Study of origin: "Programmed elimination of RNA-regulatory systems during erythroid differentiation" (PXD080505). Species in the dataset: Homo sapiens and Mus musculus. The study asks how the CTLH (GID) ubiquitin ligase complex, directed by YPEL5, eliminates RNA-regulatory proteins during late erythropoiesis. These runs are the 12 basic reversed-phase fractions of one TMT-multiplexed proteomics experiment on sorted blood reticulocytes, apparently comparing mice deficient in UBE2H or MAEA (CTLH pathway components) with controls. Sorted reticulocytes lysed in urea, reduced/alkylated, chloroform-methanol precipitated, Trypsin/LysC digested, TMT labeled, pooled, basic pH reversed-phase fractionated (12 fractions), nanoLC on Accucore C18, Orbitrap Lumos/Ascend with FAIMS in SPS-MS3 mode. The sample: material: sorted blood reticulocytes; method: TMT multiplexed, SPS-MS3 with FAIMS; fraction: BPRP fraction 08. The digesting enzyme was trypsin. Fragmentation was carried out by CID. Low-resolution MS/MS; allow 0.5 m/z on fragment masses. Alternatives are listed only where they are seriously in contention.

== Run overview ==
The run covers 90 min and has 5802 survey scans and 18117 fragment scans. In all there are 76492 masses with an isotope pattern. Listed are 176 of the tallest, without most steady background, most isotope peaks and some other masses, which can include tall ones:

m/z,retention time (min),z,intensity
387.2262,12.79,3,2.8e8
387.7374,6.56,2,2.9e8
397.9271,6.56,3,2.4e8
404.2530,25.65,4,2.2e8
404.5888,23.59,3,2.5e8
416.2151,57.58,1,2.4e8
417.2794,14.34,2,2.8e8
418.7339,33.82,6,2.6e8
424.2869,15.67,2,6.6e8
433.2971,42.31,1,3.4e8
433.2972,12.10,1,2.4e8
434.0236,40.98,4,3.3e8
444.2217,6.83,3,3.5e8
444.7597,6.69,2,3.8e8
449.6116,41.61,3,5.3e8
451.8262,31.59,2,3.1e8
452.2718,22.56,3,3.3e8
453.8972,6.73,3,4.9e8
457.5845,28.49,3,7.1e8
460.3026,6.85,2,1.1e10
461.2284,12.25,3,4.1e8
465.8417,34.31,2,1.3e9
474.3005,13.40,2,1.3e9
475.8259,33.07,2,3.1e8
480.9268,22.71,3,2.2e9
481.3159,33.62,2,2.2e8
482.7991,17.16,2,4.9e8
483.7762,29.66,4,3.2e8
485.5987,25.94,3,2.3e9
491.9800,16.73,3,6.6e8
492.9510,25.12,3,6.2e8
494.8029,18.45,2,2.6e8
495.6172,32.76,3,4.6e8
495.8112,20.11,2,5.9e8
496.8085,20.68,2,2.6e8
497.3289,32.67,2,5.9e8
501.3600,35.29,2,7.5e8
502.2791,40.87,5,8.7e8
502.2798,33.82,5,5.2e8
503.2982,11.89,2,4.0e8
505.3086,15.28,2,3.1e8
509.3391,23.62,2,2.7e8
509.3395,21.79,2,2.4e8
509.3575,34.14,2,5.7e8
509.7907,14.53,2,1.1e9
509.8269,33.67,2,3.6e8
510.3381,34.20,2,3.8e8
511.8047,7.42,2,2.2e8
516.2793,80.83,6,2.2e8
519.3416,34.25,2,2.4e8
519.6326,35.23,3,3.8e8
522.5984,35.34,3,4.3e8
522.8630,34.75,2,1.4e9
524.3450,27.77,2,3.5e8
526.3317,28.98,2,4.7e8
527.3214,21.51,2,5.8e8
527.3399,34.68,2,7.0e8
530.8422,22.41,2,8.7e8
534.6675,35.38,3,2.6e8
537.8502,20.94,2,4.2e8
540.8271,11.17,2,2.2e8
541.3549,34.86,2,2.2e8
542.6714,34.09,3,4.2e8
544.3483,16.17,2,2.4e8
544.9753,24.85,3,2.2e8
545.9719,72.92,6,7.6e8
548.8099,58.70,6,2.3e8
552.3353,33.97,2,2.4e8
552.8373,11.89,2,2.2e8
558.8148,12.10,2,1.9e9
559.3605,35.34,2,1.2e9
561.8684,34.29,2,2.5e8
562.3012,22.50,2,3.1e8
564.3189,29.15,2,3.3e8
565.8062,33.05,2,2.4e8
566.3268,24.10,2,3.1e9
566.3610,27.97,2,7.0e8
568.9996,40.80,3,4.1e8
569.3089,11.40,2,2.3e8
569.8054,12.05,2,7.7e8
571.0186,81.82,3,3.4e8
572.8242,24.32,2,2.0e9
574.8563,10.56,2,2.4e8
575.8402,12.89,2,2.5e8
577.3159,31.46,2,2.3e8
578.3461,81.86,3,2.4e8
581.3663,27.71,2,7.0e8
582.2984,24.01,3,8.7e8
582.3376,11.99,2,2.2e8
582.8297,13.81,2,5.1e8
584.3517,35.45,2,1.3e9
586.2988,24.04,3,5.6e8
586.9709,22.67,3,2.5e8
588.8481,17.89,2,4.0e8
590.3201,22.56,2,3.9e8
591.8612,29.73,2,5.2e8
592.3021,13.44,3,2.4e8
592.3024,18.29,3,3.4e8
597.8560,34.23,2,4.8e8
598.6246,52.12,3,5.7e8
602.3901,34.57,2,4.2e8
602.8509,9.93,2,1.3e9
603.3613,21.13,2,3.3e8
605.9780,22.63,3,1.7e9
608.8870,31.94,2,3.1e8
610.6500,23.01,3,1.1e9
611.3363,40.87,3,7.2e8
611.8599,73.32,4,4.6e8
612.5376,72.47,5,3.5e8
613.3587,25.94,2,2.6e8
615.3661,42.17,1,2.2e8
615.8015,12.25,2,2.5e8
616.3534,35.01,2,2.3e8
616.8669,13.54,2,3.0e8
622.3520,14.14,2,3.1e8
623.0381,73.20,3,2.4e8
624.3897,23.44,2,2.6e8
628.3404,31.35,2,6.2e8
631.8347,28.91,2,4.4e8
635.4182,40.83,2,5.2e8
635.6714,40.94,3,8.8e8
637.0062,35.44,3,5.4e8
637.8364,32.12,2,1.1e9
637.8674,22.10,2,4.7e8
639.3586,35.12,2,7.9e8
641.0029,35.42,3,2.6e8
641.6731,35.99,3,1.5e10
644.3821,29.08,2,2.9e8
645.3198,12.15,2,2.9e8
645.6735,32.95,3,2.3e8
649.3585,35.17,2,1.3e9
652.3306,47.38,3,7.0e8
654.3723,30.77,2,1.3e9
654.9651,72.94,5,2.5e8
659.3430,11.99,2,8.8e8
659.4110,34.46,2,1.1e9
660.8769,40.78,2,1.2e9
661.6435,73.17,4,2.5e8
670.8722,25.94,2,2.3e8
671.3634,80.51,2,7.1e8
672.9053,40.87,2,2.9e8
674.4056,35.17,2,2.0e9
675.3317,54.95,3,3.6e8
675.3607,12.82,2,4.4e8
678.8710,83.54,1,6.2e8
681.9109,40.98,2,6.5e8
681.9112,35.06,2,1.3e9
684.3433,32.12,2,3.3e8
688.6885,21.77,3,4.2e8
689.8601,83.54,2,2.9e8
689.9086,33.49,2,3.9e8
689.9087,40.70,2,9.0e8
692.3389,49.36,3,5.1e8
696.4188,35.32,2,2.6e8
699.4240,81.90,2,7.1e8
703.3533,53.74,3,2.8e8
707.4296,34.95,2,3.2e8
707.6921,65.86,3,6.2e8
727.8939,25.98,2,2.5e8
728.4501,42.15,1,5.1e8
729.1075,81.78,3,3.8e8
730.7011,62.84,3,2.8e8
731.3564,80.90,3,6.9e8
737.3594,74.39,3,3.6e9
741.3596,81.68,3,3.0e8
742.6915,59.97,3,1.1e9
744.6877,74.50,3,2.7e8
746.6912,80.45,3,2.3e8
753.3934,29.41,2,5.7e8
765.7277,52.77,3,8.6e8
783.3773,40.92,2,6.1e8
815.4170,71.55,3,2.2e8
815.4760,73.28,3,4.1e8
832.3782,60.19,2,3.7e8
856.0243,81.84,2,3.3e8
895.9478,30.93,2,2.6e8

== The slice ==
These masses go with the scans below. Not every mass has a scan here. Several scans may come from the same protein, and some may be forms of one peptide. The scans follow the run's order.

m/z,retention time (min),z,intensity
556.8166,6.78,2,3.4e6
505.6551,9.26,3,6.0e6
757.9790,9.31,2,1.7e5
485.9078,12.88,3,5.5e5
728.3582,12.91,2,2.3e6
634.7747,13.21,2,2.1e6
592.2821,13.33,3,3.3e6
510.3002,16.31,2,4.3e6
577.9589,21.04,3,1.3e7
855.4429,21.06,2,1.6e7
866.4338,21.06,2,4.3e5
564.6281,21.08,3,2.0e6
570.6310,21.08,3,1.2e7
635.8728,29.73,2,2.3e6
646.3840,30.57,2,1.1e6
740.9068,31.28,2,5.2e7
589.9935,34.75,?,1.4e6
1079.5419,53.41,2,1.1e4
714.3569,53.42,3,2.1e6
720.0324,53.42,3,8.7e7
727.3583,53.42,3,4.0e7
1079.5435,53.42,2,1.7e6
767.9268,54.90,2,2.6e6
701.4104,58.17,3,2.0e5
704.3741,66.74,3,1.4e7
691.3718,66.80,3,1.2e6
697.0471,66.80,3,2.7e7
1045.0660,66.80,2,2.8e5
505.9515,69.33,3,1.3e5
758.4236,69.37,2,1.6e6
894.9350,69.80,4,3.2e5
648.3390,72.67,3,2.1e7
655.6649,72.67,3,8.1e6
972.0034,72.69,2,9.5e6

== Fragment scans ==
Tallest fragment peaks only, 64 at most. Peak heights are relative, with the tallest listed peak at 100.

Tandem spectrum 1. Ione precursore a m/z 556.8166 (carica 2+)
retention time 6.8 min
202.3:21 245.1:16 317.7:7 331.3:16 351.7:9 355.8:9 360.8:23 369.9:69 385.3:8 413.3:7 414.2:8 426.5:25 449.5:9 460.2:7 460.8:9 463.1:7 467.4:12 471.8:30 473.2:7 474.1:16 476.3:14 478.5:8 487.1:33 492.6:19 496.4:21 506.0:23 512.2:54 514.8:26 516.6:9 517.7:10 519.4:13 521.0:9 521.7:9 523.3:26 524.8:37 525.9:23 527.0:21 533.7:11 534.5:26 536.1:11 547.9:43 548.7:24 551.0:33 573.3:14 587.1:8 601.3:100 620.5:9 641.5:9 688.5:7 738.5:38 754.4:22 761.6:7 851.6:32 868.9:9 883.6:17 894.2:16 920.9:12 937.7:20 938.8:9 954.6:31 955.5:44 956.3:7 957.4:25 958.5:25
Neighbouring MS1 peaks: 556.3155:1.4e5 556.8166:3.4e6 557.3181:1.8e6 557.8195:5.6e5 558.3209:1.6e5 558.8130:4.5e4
Assignment: [+229.1629]-EIEHLSR
Confidence: probable, 95%
Assignments: 601.3 (b3); 369.9 (b4^2+); 512.2 (y4); 547.9 (prec-18^2+); 738.5 (b4); 851.6 (b5); 754.4 (y6); 331.3 (a1); 245.1 (y2-17); 573.3 (a3); 641.5 (y5)

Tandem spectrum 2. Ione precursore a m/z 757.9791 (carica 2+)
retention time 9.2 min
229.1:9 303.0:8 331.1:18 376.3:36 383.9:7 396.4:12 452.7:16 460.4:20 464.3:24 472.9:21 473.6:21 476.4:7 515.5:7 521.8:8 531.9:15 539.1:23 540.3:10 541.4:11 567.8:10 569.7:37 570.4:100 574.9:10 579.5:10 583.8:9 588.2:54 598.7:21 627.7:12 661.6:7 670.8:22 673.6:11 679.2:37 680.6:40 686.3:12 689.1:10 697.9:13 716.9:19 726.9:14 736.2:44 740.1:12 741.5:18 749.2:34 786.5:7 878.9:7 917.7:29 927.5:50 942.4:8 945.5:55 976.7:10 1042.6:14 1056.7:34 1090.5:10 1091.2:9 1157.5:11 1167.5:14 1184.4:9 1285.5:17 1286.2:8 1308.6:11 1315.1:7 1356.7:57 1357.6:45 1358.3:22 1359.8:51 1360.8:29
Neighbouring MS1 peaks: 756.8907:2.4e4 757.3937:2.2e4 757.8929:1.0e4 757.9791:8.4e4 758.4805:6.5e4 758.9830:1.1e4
Assignment: [+229.1629]-TQEK[+229.1629]PPK[+229.1629]
Confidence: confident, 99%
Assignments: 570.4 (y3); 945.5 (b4); 588.2 (b3); 927.5 (y4); 376.3 (y1); 1056.7 (y5); 749.2 (prec-18^2+); 464.3 (y4^2+ or b4-18^2+); 331.1 (b1); 1042.6 (b5); 521.8 (b5^2+); 303.0 (a1)

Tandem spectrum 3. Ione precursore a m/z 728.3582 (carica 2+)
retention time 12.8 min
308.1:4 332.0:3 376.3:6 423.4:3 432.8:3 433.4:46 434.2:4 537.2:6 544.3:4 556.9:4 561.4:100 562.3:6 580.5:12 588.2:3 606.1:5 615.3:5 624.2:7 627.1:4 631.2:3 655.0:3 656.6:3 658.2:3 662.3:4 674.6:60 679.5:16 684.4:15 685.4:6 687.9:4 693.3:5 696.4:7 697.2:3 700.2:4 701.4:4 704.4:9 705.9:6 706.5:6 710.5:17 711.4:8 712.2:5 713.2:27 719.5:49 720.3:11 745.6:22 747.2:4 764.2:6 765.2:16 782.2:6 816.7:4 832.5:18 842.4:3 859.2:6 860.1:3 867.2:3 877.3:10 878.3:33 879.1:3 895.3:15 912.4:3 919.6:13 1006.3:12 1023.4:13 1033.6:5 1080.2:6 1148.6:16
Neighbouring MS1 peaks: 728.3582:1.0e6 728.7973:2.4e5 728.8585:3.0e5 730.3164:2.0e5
Assignment: FC[+57.0215]DNSSAIQGK[+229.1629]
Confidence: confident, 99%
Assignments: 561.4 (y3); 674.6 (y4); 719.5 (prec-18^2+); 433.4 (y2); 878.3 (b8-17); 745.6 (y5); 832.5 (y6); 1148.6 (y9); 765.2 (b7-17); 895.3 (b8); 1023.4 (b9); 919.6 (y7); 1006.3 (b9-17); 877.3 (b8-18); 624.2 (b5); 376.3 (y1); 537.2 (b4); 782.2 (b7); 562.3 (y3 M+1); 1033.6 (y8); 693.3 (b6-18); 308.1 (b2); 434.2 (y2 M+1); 544.3 (y3-17)

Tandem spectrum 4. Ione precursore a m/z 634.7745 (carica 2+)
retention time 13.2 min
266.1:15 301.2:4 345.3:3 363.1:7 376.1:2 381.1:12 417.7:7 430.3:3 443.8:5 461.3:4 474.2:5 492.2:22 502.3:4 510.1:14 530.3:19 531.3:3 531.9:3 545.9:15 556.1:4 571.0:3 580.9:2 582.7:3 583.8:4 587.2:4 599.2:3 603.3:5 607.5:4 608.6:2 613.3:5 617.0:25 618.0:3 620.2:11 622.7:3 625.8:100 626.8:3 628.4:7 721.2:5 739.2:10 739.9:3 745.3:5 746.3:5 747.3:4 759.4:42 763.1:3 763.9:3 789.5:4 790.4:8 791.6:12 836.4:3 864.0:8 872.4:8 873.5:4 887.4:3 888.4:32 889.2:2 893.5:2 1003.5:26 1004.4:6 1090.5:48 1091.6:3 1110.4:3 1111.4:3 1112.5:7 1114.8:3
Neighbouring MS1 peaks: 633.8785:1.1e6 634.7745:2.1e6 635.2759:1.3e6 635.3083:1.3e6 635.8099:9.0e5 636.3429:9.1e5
Assignment: [+229.1629]-NWTQEDSC[+57.0215]
Confidence: confident, 98%
Assignments: 625.8 (prec-18^2+); 1090.5 (b7); 759.4 (b4); 888.4 (b5); 1003.5 (b6); 492.2 (y4-18); 530.3 (b2); 266.1 (y2); 510.1 (y4); 381.1 (y3); 620.2 (y5-18); 739.2 (y6); 363.1 (y3-18); 1004.4 (b6 M+1); 613.3 (b3-18); 603.3 (a3); 721.2 (y6-18); 502.3 (a2); 1091.6 (b7 M+1); 531.3 (b2 M+1); 889.2 (b5 M+1)

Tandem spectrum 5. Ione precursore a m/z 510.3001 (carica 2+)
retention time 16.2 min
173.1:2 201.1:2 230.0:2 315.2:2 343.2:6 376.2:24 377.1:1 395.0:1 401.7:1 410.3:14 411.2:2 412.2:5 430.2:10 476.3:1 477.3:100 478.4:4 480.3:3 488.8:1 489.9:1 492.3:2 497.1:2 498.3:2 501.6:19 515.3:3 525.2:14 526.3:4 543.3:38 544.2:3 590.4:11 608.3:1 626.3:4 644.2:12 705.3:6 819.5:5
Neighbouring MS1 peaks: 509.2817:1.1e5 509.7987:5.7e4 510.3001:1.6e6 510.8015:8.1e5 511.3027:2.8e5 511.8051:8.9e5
Assignment: SLNDITK[+229.1629]
Confidence: confident, 99%
Assignments: 477.3 (y2); 543.3 (b5); 376.2 (y1); 501.6 (prec-18^2+); 525.2 (b5-18); 410.3 (y5^2+); 644.2 (b6); 590.4 (y3); 430.2 (b4); 705.3 (y4); 819.5 (y5); 412.2 (b4-18); 478.4 (y2 M+1); 626.3 (b6-18); 544.2 (b5 M+1); 515.3 (a5); 201.1 (b2); 315.2 (b3); 173.1 (a2); 377.1 (y1 M+1)

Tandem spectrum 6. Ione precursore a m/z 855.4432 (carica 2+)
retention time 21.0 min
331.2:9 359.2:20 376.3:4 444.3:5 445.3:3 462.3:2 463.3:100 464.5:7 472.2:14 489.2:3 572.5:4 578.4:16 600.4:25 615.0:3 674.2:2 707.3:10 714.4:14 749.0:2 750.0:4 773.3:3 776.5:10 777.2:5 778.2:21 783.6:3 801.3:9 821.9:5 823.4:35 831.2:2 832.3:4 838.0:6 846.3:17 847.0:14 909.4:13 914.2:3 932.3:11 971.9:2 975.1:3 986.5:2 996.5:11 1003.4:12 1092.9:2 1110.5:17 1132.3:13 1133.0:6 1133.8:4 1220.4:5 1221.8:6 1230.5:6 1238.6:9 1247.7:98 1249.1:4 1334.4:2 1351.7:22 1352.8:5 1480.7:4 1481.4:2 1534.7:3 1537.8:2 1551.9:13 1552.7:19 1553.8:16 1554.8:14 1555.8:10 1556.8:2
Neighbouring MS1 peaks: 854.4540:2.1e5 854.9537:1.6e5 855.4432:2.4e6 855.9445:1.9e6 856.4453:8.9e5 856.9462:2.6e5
Assignment: [+229.1629]-ELQNSMAEDSK[+229.1629]
Confidence: confident, 99%
Assignments: 463.3 (y2); 1247.7 (b9); 600.4 (b3); 1351.7 (y10); 359.2 (b1); 1110.5 (y8); 846.3 (prec-18^2+); 578.4 (y3); 714.4 (b4); 472.2 (b2); 909.4 (y6); 1003.4 (b7); 996.5 (y7); 707.3 (y4); 1238.6 (y9); 801.3 (b5); 331.2 (a1); 1230.5 (b9-17); 444.3 (a2); 1352.8 (y10 M+1); 376.3 (y1); 572.5 (a3); 986.5 (b7-17)

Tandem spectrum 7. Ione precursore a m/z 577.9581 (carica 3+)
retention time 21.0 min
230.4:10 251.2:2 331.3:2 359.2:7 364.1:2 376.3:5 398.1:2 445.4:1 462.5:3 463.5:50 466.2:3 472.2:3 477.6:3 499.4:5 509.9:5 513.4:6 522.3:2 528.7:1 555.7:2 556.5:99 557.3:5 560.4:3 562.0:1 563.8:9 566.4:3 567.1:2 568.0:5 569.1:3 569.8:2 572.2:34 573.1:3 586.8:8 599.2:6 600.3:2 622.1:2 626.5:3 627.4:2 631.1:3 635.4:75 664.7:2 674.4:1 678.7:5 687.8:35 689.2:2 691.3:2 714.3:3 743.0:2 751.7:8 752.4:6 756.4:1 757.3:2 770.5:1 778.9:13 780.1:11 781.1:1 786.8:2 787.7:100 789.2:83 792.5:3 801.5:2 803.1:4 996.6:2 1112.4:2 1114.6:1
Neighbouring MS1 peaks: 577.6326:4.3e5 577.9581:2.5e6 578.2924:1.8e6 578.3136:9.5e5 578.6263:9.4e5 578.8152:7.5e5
Relative to scan 6, this peptide measures about 21.98 Da heavier. The peaks in common include scan 6's b2, b4, y1 and y2.
Assignment: [+229.1629]-ELQNSMAEDSK[+229.1629], carrying a sodium ion in place of a proton (+21.982 Da) at an undetermined site
Confidence: probable, 90%
Assignments: 635.4 (b9^2+); 463.5 (y2); 687.8 (y10^2+); 572.2 (prec-18^3+); 509.9 (y7^2+); 376.3 (y1); 472.2 (b2); 714.3 (b4); 626.5 (b9-18^2+); 631.1 (y9^2+); 466.2 (y6^2+)

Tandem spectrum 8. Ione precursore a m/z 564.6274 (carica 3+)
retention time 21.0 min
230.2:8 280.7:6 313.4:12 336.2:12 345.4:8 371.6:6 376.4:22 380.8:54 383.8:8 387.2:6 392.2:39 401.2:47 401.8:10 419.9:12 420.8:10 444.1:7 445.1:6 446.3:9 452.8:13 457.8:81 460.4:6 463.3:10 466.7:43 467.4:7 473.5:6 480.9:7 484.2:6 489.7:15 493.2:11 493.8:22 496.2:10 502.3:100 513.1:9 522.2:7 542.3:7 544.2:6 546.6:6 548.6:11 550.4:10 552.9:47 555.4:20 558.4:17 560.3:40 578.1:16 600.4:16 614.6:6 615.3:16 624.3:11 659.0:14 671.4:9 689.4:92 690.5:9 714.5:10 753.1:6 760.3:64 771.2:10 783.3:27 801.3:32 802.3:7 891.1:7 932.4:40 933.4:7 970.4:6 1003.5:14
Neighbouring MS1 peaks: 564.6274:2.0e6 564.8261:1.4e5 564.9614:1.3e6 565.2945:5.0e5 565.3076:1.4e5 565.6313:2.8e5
Compared with scan 6, this peptide measures about 18.01 Da lighter. Recurring here: scan 6's b3, b4, b5, b7, y1 and y2. Moved by the same mass: scan 6's y3 to 560.3, y4 to 689.4.
Assignment: [+229.1629]-ELQNSMAED[-18.0106]SK[+229.1629]
Confidence: likely, 80%
Runners-up: [+229.1629]-ELQNSMAEDS[-18.0106]K[+229.1629] - unlikely, 10%
Assignments under the best match: 502.3 (b7^2+); 689.4 (y4); 457.8 (b6-18^2+); 760.3 (y5); 380.8 (y5^2+); 401.2 (b5^2+); 466.7 (b6^2+); 932.4 (b6); 560.3 (y3); 392.2 (b5-18^2+); 801.3 (b5); 376.4 (y1); 615.3 (b9^2+); 600.4 (b3); 489.7 (y7^2+); 1003.5 (b7); 659.0 (b10^2+); 463.3 (y2); 714.5 (b4); 671.4 (y4-18); 690.5 (y4 M+1); 446.3 (y6^2+ or y2-17); 345.4 (y4^2+); 802.3 (b5 M+1); 933.4 (b6 M+1); 542.3 (y3-18); 480.9 (y7-18^2+); 280.7 (y3^2+)

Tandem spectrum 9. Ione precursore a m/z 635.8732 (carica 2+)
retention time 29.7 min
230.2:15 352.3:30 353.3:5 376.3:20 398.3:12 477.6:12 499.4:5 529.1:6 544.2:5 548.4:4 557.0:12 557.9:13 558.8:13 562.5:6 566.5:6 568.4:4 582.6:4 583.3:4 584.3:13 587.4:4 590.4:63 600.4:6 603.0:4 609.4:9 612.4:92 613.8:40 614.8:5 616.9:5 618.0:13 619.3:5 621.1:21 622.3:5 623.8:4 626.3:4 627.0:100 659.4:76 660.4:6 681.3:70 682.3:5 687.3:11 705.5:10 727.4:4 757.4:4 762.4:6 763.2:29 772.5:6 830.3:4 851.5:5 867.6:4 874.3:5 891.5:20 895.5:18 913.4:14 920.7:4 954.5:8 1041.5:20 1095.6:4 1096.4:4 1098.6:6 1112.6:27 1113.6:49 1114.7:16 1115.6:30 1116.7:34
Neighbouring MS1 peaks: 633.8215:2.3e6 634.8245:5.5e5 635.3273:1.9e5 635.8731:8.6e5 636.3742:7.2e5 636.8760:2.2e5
Assignment: not identified

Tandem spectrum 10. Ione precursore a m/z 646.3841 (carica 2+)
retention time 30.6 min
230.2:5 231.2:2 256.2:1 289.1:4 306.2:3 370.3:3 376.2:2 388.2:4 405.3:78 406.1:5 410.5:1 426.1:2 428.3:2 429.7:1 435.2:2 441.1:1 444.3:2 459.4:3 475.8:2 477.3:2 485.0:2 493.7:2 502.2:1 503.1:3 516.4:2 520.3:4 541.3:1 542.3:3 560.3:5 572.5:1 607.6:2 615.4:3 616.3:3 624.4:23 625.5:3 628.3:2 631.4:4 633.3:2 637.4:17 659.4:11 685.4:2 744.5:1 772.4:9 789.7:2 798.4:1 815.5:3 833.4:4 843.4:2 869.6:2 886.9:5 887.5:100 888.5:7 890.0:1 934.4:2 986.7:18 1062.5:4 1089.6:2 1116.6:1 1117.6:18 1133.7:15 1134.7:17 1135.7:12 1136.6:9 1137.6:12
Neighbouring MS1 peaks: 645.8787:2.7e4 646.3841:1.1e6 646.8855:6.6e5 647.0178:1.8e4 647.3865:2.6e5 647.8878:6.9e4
Assignment: K[+229.1629]TTVLDVMR
Confidence: probable, 85%
Runners-up: [+229.1629]-KTTVLDVMR - unlikely, 15%
Assignments under the best match: 887.5 (b6); 405.3 (y3); 1117.6 (b8); 986.7 (b7); 637.4 (prec-18^2+); 659.4 (b4); 772.4 (b5); 888.5 (b6 M+1); 406.1 (y3 M+1); 560.3 (b3); 289.1 (y2-17); 833.4 (y7); 388.2 (y3-17); 520.3 (y4); 631.4 (a4); 542.3 (b3-18); 306.2 (y2); 615.4 (y5-18); 815.5 (y7-18); 459.4 (b2); 934.4 (y8); 1089.6 (a8); 633.3 (y5)

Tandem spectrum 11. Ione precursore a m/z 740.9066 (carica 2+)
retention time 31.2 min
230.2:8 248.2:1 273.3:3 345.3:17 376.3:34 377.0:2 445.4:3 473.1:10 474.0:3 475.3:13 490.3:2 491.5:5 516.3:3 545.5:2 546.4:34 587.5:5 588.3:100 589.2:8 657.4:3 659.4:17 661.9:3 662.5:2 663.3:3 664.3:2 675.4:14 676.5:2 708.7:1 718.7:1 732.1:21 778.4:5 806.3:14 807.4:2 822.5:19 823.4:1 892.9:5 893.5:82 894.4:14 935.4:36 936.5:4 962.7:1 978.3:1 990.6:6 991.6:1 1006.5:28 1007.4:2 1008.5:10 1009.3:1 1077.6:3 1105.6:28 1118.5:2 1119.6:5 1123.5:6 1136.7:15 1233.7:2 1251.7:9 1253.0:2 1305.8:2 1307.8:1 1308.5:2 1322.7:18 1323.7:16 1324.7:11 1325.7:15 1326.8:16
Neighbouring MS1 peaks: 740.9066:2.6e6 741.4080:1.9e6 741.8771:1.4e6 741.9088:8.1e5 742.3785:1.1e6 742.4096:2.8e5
Assignment: [+229.1629]-DQDAFEAVK[+229.1629]
Confidence: confident, 99%
Assignments: 588.3 (b3); 893.5 (y6); 935.4 (b6); 546.4 (y3); 376.3 (y1); 1105.6 (b8); 1006.5 (b7); 732.1 (prec-18^2+); 822.5 (y5); 345.3 (b1); 659.4 (b4); 1136.7 (y8); 806.3 (b5); 675.4 (y4); 894.4 (y6 M+1); 475.3 (y2); 473.1 (b2); 1008.5 (y7); 589.2 (b3 M+1); 990.6 (y7-18); 778.4 (a5); 1119.6 (y8-17); 936.5 (b6 M+1); 657.4 (y4-18); 1077.6 (a8); 445.4 (a2); 474.0 (b2 M+1); 807.4 (b5 M+1); 676.5 (y4 M+1); 1007.4 (b7 M+1); 823.4 (y5 M+1); 1009.3 (y7 M+1)

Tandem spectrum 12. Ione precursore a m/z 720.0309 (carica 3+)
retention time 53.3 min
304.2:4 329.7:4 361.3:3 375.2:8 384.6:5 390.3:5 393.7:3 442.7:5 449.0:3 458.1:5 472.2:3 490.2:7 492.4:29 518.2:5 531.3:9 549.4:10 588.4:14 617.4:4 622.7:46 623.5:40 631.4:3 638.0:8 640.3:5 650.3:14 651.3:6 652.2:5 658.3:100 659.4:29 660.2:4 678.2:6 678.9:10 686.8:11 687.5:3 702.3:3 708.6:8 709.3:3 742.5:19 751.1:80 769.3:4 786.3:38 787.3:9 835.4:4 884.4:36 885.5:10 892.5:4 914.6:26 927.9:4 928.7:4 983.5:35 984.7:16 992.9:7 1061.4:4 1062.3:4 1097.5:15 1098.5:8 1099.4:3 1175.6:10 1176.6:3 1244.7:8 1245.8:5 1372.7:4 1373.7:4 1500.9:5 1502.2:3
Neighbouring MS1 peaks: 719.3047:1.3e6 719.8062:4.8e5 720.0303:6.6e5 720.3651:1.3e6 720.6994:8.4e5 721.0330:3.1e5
Assignment: [+229.1629]-SLGYAYVNFQQPADAER
Confidence: confident, 99%
Assignments: 658.3 (y6); 751.1 (b11^2+); 622.7 (b9^2+); 786.3 (y7); 884.4 (b6); 983.5 (b7); 659.4 (y6 M+1); 492.4 (b7^2+); 914.6 (y8); 984.7 (b7 M+1); 1097.5 (b8); 588.4 (y10^2+); 650.3 (b4); 686.8 (b10^2+); 549.4 (b8^2+); 885.5 (b6 M+1); 1175.6 (y10); 787.3 (y7 M+1); 531.3 (y9^2+); 1244.7 (b9); 375.2 (y3); 638.0 (y11^2+); 1098.5 (b8 M+1); 490.2 (y4); 651.3 (b4 M+1); 640.3 (y6-18); 1245.8 (b9 M+1); 1500.9 (b11); 304.2 (y2); 892.5 (b14^2+); 329.7 (y6^2+); 927.9 (b15^2+); 1061.4 (y9); 1372.7 (b10); 1176.6 (y10 M+1); 393.7 (y7^2+); 472.2 (y4-18)

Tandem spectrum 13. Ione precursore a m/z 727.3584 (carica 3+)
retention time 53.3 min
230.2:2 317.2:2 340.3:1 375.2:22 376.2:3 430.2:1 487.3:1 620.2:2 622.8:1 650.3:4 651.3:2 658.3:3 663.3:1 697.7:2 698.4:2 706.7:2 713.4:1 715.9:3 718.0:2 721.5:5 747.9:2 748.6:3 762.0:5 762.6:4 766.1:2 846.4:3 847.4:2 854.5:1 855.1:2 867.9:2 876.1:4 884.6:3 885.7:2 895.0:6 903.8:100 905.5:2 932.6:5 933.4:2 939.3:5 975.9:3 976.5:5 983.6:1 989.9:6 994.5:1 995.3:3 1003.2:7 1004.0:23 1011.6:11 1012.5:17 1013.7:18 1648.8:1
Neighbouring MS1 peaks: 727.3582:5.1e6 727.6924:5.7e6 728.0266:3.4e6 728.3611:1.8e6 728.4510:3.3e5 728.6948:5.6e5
Assignment: [+229.1629]-SLGYAYVNFQQPADAER + a sodium ion in place of a proton (+21.982 Da) (site open)
Confidence: possible, 40%
Assignments: 903.8 (b14^2+); 375.2 (y3); 939.3 (b15^2+); 932.6 (y16^2+); 876.1 (y15^2+); 650.3 (b4); 376.2 (y3 M+1); 884.6 (b6); 317.2 (b1); 651.3 (b4 M+1); 885.7 (b6 M+1); 983.6 (b7); 487.3 (b3)

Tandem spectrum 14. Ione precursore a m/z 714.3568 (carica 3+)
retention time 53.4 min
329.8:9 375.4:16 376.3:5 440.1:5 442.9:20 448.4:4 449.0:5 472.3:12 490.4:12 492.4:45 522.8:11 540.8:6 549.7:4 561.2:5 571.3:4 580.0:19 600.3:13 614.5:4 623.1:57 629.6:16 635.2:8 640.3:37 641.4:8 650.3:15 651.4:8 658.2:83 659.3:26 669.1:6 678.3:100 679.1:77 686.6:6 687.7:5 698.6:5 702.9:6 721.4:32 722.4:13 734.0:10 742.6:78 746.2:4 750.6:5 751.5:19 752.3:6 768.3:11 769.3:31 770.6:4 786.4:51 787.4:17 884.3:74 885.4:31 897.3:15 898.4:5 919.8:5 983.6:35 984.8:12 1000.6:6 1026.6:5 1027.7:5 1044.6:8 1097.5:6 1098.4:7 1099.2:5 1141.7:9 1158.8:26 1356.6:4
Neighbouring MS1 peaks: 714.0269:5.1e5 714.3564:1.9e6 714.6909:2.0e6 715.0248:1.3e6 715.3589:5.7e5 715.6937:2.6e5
Relative to scan 12, the neutral mass is about 17.02 Da lighter. Shared peaks include that scan's b7, b7^2+, b8, b9^2+, y4, y6, y6^2+ and y7. Moved by the same mass, divided by the ion's charge: scan 12's b10^2+ to 678.3, b11^2+ to 742.6, y8 to 897.3, y9 to 1044.6, y9^2+ to 522.8.
Assignment: [+229.1629]-SLGYAYVNFQ[-17.0265]QPADAER
Confidence: likely, 70%
Assignments: 678.3 (b10^2+); 658.2 (y6); 742.6 (b11^2+); 623.1 (b9^2+); 786.4 (y7); 492.4 (b7^2+); 640.3 (y6-18); 983.6 (b7); 721.4 (b5); 769.3 (y7-17); 659.3 (y6 M+1); 442.9 (b6^2+); 580.0 (y10^2+); 787.4 (y7 M+1); 629.6 (y11^2+); 650.3 (b4); 897.3 (y8); 722.4 (b5 M+1); 472.3 (y4-18); 490.4 (y4); 522.8 (y9^2+); 768.3 (y7-18); 329.8 (y6^2+); 651.4 (b4 M+1); 641.4 (y6-18 M+1); 1044.6 (y9); 1097.5 (b8); 440.1 (y8-18^2+); 898.4 (y8 M+1); 561.2 (y5)

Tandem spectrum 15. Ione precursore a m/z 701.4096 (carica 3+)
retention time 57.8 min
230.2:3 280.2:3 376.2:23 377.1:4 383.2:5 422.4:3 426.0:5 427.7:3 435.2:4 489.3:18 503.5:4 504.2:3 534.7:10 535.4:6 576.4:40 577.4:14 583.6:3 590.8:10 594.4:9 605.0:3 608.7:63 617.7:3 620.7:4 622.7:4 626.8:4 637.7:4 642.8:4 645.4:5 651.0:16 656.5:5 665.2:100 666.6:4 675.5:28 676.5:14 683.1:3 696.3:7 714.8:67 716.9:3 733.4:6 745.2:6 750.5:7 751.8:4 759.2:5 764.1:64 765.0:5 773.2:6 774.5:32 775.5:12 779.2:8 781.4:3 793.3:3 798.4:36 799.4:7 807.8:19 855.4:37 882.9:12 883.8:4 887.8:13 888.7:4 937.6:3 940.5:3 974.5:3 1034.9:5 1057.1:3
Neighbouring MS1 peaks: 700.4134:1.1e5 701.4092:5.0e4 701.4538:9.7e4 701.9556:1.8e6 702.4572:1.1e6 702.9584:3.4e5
Assignment: [+229.1629]-THFTHSQFIVVSLK[+229.1629]
Confidence: confident, 99%
Assignments: 665.2 (b9^2+); 714.8 (b10^2+); 764.1 (b11^2+); 608.7 (b8^2+); 576.4 (y3); 798.4 (b12-18^2+); 774.5 (y5); 675.5 (y4); 376.2 (y1); 807.8 (b12^2+); 489.3 (y2); 577.4 (y3 M+1); 676.5 (y4 M+1); 887.8 (y6); 775.5 (y5 M+1); 534.7 (b7^2+); 377.1 (y1 M+1); 888.7 (y6 M+1); 940.5 (b6)

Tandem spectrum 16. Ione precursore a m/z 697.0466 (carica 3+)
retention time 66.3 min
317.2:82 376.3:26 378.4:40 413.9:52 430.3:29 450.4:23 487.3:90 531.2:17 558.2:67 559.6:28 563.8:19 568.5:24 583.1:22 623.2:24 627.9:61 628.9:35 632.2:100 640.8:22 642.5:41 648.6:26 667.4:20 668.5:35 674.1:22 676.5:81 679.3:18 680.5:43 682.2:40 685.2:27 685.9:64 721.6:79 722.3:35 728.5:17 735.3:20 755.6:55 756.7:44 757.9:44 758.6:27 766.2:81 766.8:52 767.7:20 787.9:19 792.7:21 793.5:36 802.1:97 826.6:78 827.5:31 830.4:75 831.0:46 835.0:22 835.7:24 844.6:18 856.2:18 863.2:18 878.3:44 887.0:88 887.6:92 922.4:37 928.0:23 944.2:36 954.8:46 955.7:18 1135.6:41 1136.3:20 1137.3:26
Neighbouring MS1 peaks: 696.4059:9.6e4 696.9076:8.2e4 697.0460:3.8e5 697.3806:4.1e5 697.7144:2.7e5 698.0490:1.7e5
Assignment: [+229.1629]-LLGEIAQGNENYAGIAAR
Confidence: confident, 99%
Assignments: 632.2 (y12^2+); 802.1 (b13^2+); 487.3 (y5); 887.0 (b15^2+); 317.2 (y3); 721.6 (y7); 826.6 (b6); 830.4 (b14^2+); 558.2 (y6); 627.9 (b10^2+); 755.6 (b5); 766.8 (b12^2+); 954.8 (b7); 1135.6 (y11); 642.5 (b4); 922.4 (b16^2+); 827.5 (b6 M+1); 430.3 (y4); 685.2 (b11^2+); 835.7 (y8); 568.5 (y11^2+); 955.7 (b7 M+1)

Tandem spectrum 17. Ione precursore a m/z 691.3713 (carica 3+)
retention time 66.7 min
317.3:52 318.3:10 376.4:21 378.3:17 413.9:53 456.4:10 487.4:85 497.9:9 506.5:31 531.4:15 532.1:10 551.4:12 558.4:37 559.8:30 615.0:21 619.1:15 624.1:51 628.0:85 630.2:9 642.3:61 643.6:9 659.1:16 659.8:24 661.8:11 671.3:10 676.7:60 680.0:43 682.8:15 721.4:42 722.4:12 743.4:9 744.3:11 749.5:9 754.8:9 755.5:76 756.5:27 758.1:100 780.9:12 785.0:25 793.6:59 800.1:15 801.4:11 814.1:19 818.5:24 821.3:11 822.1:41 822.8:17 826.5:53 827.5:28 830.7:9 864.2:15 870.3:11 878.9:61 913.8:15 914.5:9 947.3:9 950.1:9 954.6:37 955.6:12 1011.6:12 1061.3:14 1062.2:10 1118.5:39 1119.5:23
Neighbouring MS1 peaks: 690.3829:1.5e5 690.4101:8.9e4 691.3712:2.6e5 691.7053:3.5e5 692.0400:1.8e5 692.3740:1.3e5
Against scan 16, this peptide measures about 17.03 Da lighter. The peaks in common include that scan's b5, b6, b7, b10^2+, y3, y5, y6 and y7. Shifted by that mass, divided by the ion's charge: scan 16's b11^2+ to 676.7, b12^2+ to 758.1, b13^2+ to 793.6, b14^2+ to 822.1, b15^2+ to 878.9.
Assignment: [+229.1629]-LLGEIAQGNEN[-17.0265]YAGIAAR
Confidence: likely, 70%
Assignments: 758.1 (b12^2+); 628.0 (b10^2+); 487.4 (y5); 755.5 (b5); 878.9 (b15^2+); 642.3 (b4); 676.7 (b11^2+); 793.6 (b13^2+); 826.5 (b6); 317.3 (y3); 624.1 (y12^2+); 721.4 (y7); 822.1 (b14^2+); 1118.5 (y11); 954.6 (b7); 558.4 (y6); 559.8 (y11^2+); 827.5 (b6 M+1); 756.5 (b5 M+1); 818.5 (y8); 659.8 (y13^2+); 1119.5 (y11 M+1); 531.4 (y10^2+); 619.1 (b10-18^2+); 1011.6 (b8); 722.4 (y7 M+1); 955.6 (b7 M+1); 801.4 (y8-17); 456.4 (b2); 947.3 (y9)

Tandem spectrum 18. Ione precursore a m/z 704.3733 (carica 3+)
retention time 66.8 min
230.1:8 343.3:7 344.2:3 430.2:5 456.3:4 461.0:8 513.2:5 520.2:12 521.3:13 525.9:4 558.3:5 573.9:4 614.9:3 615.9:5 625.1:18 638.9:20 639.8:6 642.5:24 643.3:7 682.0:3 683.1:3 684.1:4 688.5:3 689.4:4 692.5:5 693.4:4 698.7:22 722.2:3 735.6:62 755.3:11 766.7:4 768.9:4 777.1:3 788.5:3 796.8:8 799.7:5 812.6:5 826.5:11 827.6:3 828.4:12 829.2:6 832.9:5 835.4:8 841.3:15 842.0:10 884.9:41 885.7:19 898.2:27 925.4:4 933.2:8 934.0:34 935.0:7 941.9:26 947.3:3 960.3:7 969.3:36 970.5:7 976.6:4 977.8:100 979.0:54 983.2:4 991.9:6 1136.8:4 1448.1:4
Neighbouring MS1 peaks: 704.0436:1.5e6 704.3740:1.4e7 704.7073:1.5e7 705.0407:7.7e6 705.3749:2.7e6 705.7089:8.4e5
Relative to scan 16, the neutral mass is about 21.98 Da heavier. Recurring here: scan 16's b4, b5, b6, y4, y6 and y8. Shifted by that mass, divided by the ion's charge: scan 16's b10^2+ to 638.9, b14^2+ to 841.3, b15^2+ to 898.2.
Assignment: [+229.1629]-LLGEIAQGNENYAGIAAR with a sodium ion in place of a proton (+21.982 Da); the site is not settled
Confidence: probable, 90%
Assignments: 735.6 (y14^2+); 884.9 (y17^2+); 969.3 (b17^2+); 934.0 (b16^2+); 898.2 (b15^2+); 642.5 (b4); 698.7 (prec-18^3+); 638.9 (b10^2+); 841.3 (b14^2+); 828.4 (y16^2+); 826.5 (b6); 755.3 (b5); 835.4 (y8); 343.3 (b1); 558.3 (y6); 430.2 (y4); 513.2 (b3); 456.3 (b2); 827.6 (b6 M+1)

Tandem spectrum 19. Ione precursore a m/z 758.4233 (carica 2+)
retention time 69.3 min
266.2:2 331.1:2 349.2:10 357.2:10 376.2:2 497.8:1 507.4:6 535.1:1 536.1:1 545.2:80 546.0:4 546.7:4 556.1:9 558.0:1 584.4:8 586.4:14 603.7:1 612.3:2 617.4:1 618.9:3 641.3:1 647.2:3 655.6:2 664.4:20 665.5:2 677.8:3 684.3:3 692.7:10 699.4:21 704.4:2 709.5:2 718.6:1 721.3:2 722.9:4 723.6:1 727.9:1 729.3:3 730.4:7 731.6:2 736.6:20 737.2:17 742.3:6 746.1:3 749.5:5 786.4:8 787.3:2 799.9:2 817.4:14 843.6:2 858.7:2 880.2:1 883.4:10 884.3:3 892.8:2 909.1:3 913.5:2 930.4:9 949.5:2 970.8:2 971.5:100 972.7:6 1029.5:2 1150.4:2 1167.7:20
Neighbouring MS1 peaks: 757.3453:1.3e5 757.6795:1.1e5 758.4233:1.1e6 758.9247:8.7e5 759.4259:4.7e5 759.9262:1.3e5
Assignment: [+229.1629]-GVTVLSGQPVC[+57.0215]GL
Confidence: confident, 99%
Assignments: 971.5 (b8); 545.2 (y5); 699.4 (b5); 1167.7 (b10); 817.4 (y8); 586.4 (b4); 349.2 (y3); 930.4 (y9); 786.4 (b6); 730.4 (y7); 972.7 (b8 M+1); 749.5 (prec-18^2+); 331.1 (y3-18); 787.3 (b6 M+1); 913.5 (y9-17); 731.6 (y7 M+1)

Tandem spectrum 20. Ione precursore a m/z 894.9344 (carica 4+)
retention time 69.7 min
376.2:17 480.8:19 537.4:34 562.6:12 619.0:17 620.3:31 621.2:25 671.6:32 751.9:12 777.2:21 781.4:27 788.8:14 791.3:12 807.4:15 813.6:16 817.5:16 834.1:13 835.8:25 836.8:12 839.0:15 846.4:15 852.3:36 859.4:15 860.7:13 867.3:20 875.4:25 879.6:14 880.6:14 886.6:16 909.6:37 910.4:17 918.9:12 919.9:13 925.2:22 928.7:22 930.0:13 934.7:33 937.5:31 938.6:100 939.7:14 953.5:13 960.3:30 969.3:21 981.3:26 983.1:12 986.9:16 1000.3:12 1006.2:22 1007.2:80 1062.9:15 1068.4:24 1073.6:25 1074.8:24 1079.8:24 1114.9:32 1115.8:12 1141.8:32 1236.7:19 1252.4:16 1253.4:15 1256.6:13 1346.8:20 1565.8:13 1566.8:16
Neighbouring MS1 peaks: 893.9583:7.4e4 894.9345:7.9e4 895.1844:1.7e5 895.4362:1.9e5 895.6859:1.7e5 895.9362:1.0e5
Assignment: not identified

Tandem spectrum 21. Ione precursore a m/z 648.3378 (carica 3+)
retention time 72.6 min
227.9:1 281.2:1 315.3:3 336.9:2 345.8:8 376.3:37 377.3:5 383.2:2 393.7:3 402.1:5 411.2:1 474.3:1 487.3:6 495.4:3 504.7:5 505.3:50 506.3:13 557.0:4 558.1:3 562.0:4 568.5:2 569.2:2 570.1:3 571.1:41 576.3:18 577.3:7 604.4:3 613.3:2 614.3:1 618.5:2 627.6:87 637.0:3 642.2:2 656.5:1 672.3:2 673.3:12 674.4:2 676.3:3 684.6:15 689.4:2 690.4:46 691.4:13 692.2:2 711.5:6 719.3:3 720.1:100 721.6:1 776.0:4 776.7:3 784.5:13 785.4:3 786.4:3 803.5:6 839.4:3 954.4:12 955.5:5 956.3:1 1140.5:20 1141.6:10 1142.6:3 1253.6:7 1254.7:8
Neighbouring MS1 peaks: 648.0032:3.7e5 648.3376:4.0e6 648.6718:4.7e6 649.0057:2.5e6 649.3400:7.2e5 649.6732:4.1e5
Assignment: [+229.1629]-MLSDYDWINAEK[+229.1629]
Confidence: confident, 99%
Assignments: 720.1 (b10^2+); 627.6 (b8^2+); 505.3 (y2); 690.4 (y4); 571.1 (b7^2+); 376.3 (y1); 1140.5 (b7); 576.3 (y3); 684.6 (b9^2+); 506.3 (y2 M+1); 691.4 (y4 M+1); 784.5 (b11^2+); 673.3 (y4-17); 954.4 (b6); 1141.6 (b7 M+1); 345.8 (y4^2+); 1253.6 (b8); 577.3 (y3 M+1); 487.3 (y2-18); 803.5 (y5); 377.3 (y1 M+1); 955.5 (b6 M+1); 495.4 (y6^2+); 786.4 (y5-17); 676.3 (b4); 839.4 (b5); 674.4 (y4-17 M+1); 672.3 (y4-18); 474.3 (b2)

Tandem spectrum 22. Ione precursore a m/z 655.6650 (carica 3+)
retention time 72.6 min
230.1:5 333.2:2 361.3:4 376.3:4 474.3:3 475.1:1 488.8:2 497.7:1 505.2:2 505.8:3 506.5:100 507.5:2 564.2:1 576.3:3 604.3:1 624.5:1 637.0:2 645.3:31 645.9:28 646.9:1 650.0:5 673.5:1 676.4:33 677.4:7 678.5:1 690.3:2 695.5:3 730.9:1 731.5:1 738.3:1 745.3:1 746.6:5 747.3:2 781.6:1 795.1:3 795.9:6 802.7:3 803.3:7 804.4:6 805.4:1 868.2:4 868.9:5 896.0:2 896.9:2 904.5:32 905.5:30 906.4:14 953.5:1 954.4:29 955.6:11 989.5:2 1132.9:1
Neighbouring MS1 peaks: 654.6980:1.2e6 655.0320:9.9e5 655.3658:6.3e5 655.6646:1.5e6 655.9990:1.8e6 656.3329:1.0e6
Compared with scan 21, this peptide measures about 21.98 Da heavier. Shared peaks include scan 21's b2, b4, y1, y2, y3 and y4. Shifted by that mass, divided by the ion's charge: that scan's b9^2+ to 695.5.
Assignment: [+229.1629]-MLSDYDWINAEK[+229.1629], carrying a sodium ion in place of a proton (+21.982 Da) at an undetermined site
Confidence: probable, 90%
Assignments: 676.4 (b4); 645.3 (y8^2+); 677.4 (b4 M+1); 746.6 (y10^2+); 376.3 (y1); 361.3 (b1); 576.3 (y3); 695.5 (b9^2+); 474.3 (b2); 690.3 (y4); 989.5 (y6); 505.2 (y2); 488.8 (b6^2+)

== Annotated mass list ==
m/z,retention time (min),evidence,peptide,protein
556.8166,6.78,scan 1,[+229.1629]-EIEHLSR,Smc2
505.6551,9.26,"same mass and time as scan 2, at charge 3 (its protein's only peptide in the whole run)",[+229.1629]-TQEK[+229.1629]PPK[+229.1629],Chmp3 (rests on one peptide)
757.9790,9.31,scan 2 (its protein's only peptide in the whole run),[+229.1629]-TQEK[+229.1629]PPK[+229.1629],Chmp3 (rests on one peptide)
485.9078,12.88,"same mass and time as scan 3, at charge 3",FC[+57.0215]DNSSAIQGK[+229.1629],Pfas
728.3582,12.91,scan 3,FC[+57.0215]DNSSAIQGK[+229.1629],Pfas
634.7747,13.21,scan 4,[+229.1629]-NWTQEDSC[+57.0215],Pfas
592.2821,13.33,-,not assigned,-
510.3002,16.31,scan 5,SLNDITK[+229.1629],Atp5po
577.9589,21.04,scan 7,"[+229.1629]-ELQNSMAEDSK[+229.1629], carrying a sodium ion in place of a proton (+21.982 Da) at an undetermined site",Smc2
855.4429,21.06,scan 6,[+229.1629]-ELQNSMAEDSK[+229.1629],Smc2
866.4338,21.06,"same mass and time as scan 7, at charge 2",[+229.1629]-ELQNSMAEDSK[+229.1629] + a sodium ion in place of a proton (+21.982 Da) (site open),Smc2
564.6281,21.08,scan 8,[+229.1629]-ELQNSMAED[-18.0106]SK[+229.1629] (site uncertain),Smc2
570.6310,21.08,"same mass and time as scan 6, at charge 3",[+229.1629]-ELQNSMAEDSK[+229.1629],Smc2
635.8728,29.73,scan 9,not assigned,-
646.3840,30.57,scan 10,K[+229.1629]TTVLDVMR (site uncertain),Tubg1 (or a close relative)
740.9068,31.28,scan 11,[+229.1629]-DQDAFEAVK[+229.1629],Smc2
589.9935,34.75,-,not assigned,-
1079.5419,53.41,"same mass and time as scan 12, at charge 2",[+229.1629]-SLGYAYVNFQQPADAER,Pabpc1 (or a close relative)
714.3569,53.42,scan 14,[+229.1629]-SLGYAYVNFQ[-17.0265]QPADAER (uncertain),"Pabpc1 (or a close relative), if the peptide is right"
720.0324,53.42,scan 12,[+229.1629]-SLGYAYVNFQQPADAER,Pabpc1 (or a close relative)
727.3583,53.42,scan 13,[+229.1629]-SLGYAYVNFQQPADAER with a sodium ion in place of a proton (+21.982 Da) (unlocalised) (only a guess),"Pabpc1 (or a close relative), if the peptide is right"
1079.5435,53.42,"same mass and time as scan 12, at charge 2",[+229.1629]-SLGYAYVNFQQPADAER,Pabpc1 (or a close relative)
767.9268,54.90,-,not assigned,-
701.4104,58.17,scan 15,[+229.1629]-THFTHSQFIVVSLK[+229.1629],Smc2
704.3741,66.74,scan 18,"[+229.1629]-LLGEIAQGNENYAGIAAR and a sodium ion in place of a proton (+21.982 Da), position not fixed by the fragments",Tln1
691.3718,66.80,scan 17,[+229.1629]-LLGEIAQGNEN[-17.0265]YAGIAAR (uncertain),"Tln1, if the peptide is right"
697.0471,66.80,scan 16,[+229.1629]-LLGEIAQGNENYAGIAAR,Tln1
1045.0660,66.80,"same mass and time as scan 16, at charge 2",[+229.1629]-LLGEIAQGNENYAGIAAR,Tln1
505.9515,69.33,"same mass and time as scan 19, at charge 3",[+229.1629]-GVTVLSGQPVC[+57.0215]GL,Ppox
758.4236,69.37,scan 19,[+229.1629]-GVTVLSGQPVC[+57.0215]GL,Ppox
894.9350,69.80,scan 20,not assigned,-
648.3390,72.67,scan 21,[+229.1629]-MLSDYDWINAEK[+229.1629],Smc2
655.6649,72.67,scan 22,"[+229.1629]-MLSDYDWINAEK[+229.1629] and a sodium ion in place of a proton (+21.982 Da), position not fixed by the fragments",Smc2
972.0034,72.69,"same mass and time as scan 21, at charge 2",[+229.1629]-MLSDYDWINAEK[+229.1629],Smc2

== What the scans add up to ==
- Scans 1, 6, 7, 8, 11, 15, 21 and 22: 5 peptides of Structural maintenance of chromosomes protein 2 (Smc2, Q8CG48). These scans cover residues 226-232, 333-343, 447-455, 934-945 and 1133-1146 of its 1191 residues.
- Scans 3 and 4: 2 peptides of Phosphoribosylformylglycinamidine synthase (Pfas, Q5SUR0). These scans cover residues 269-279 and 1330-1337 of its 1337 residues.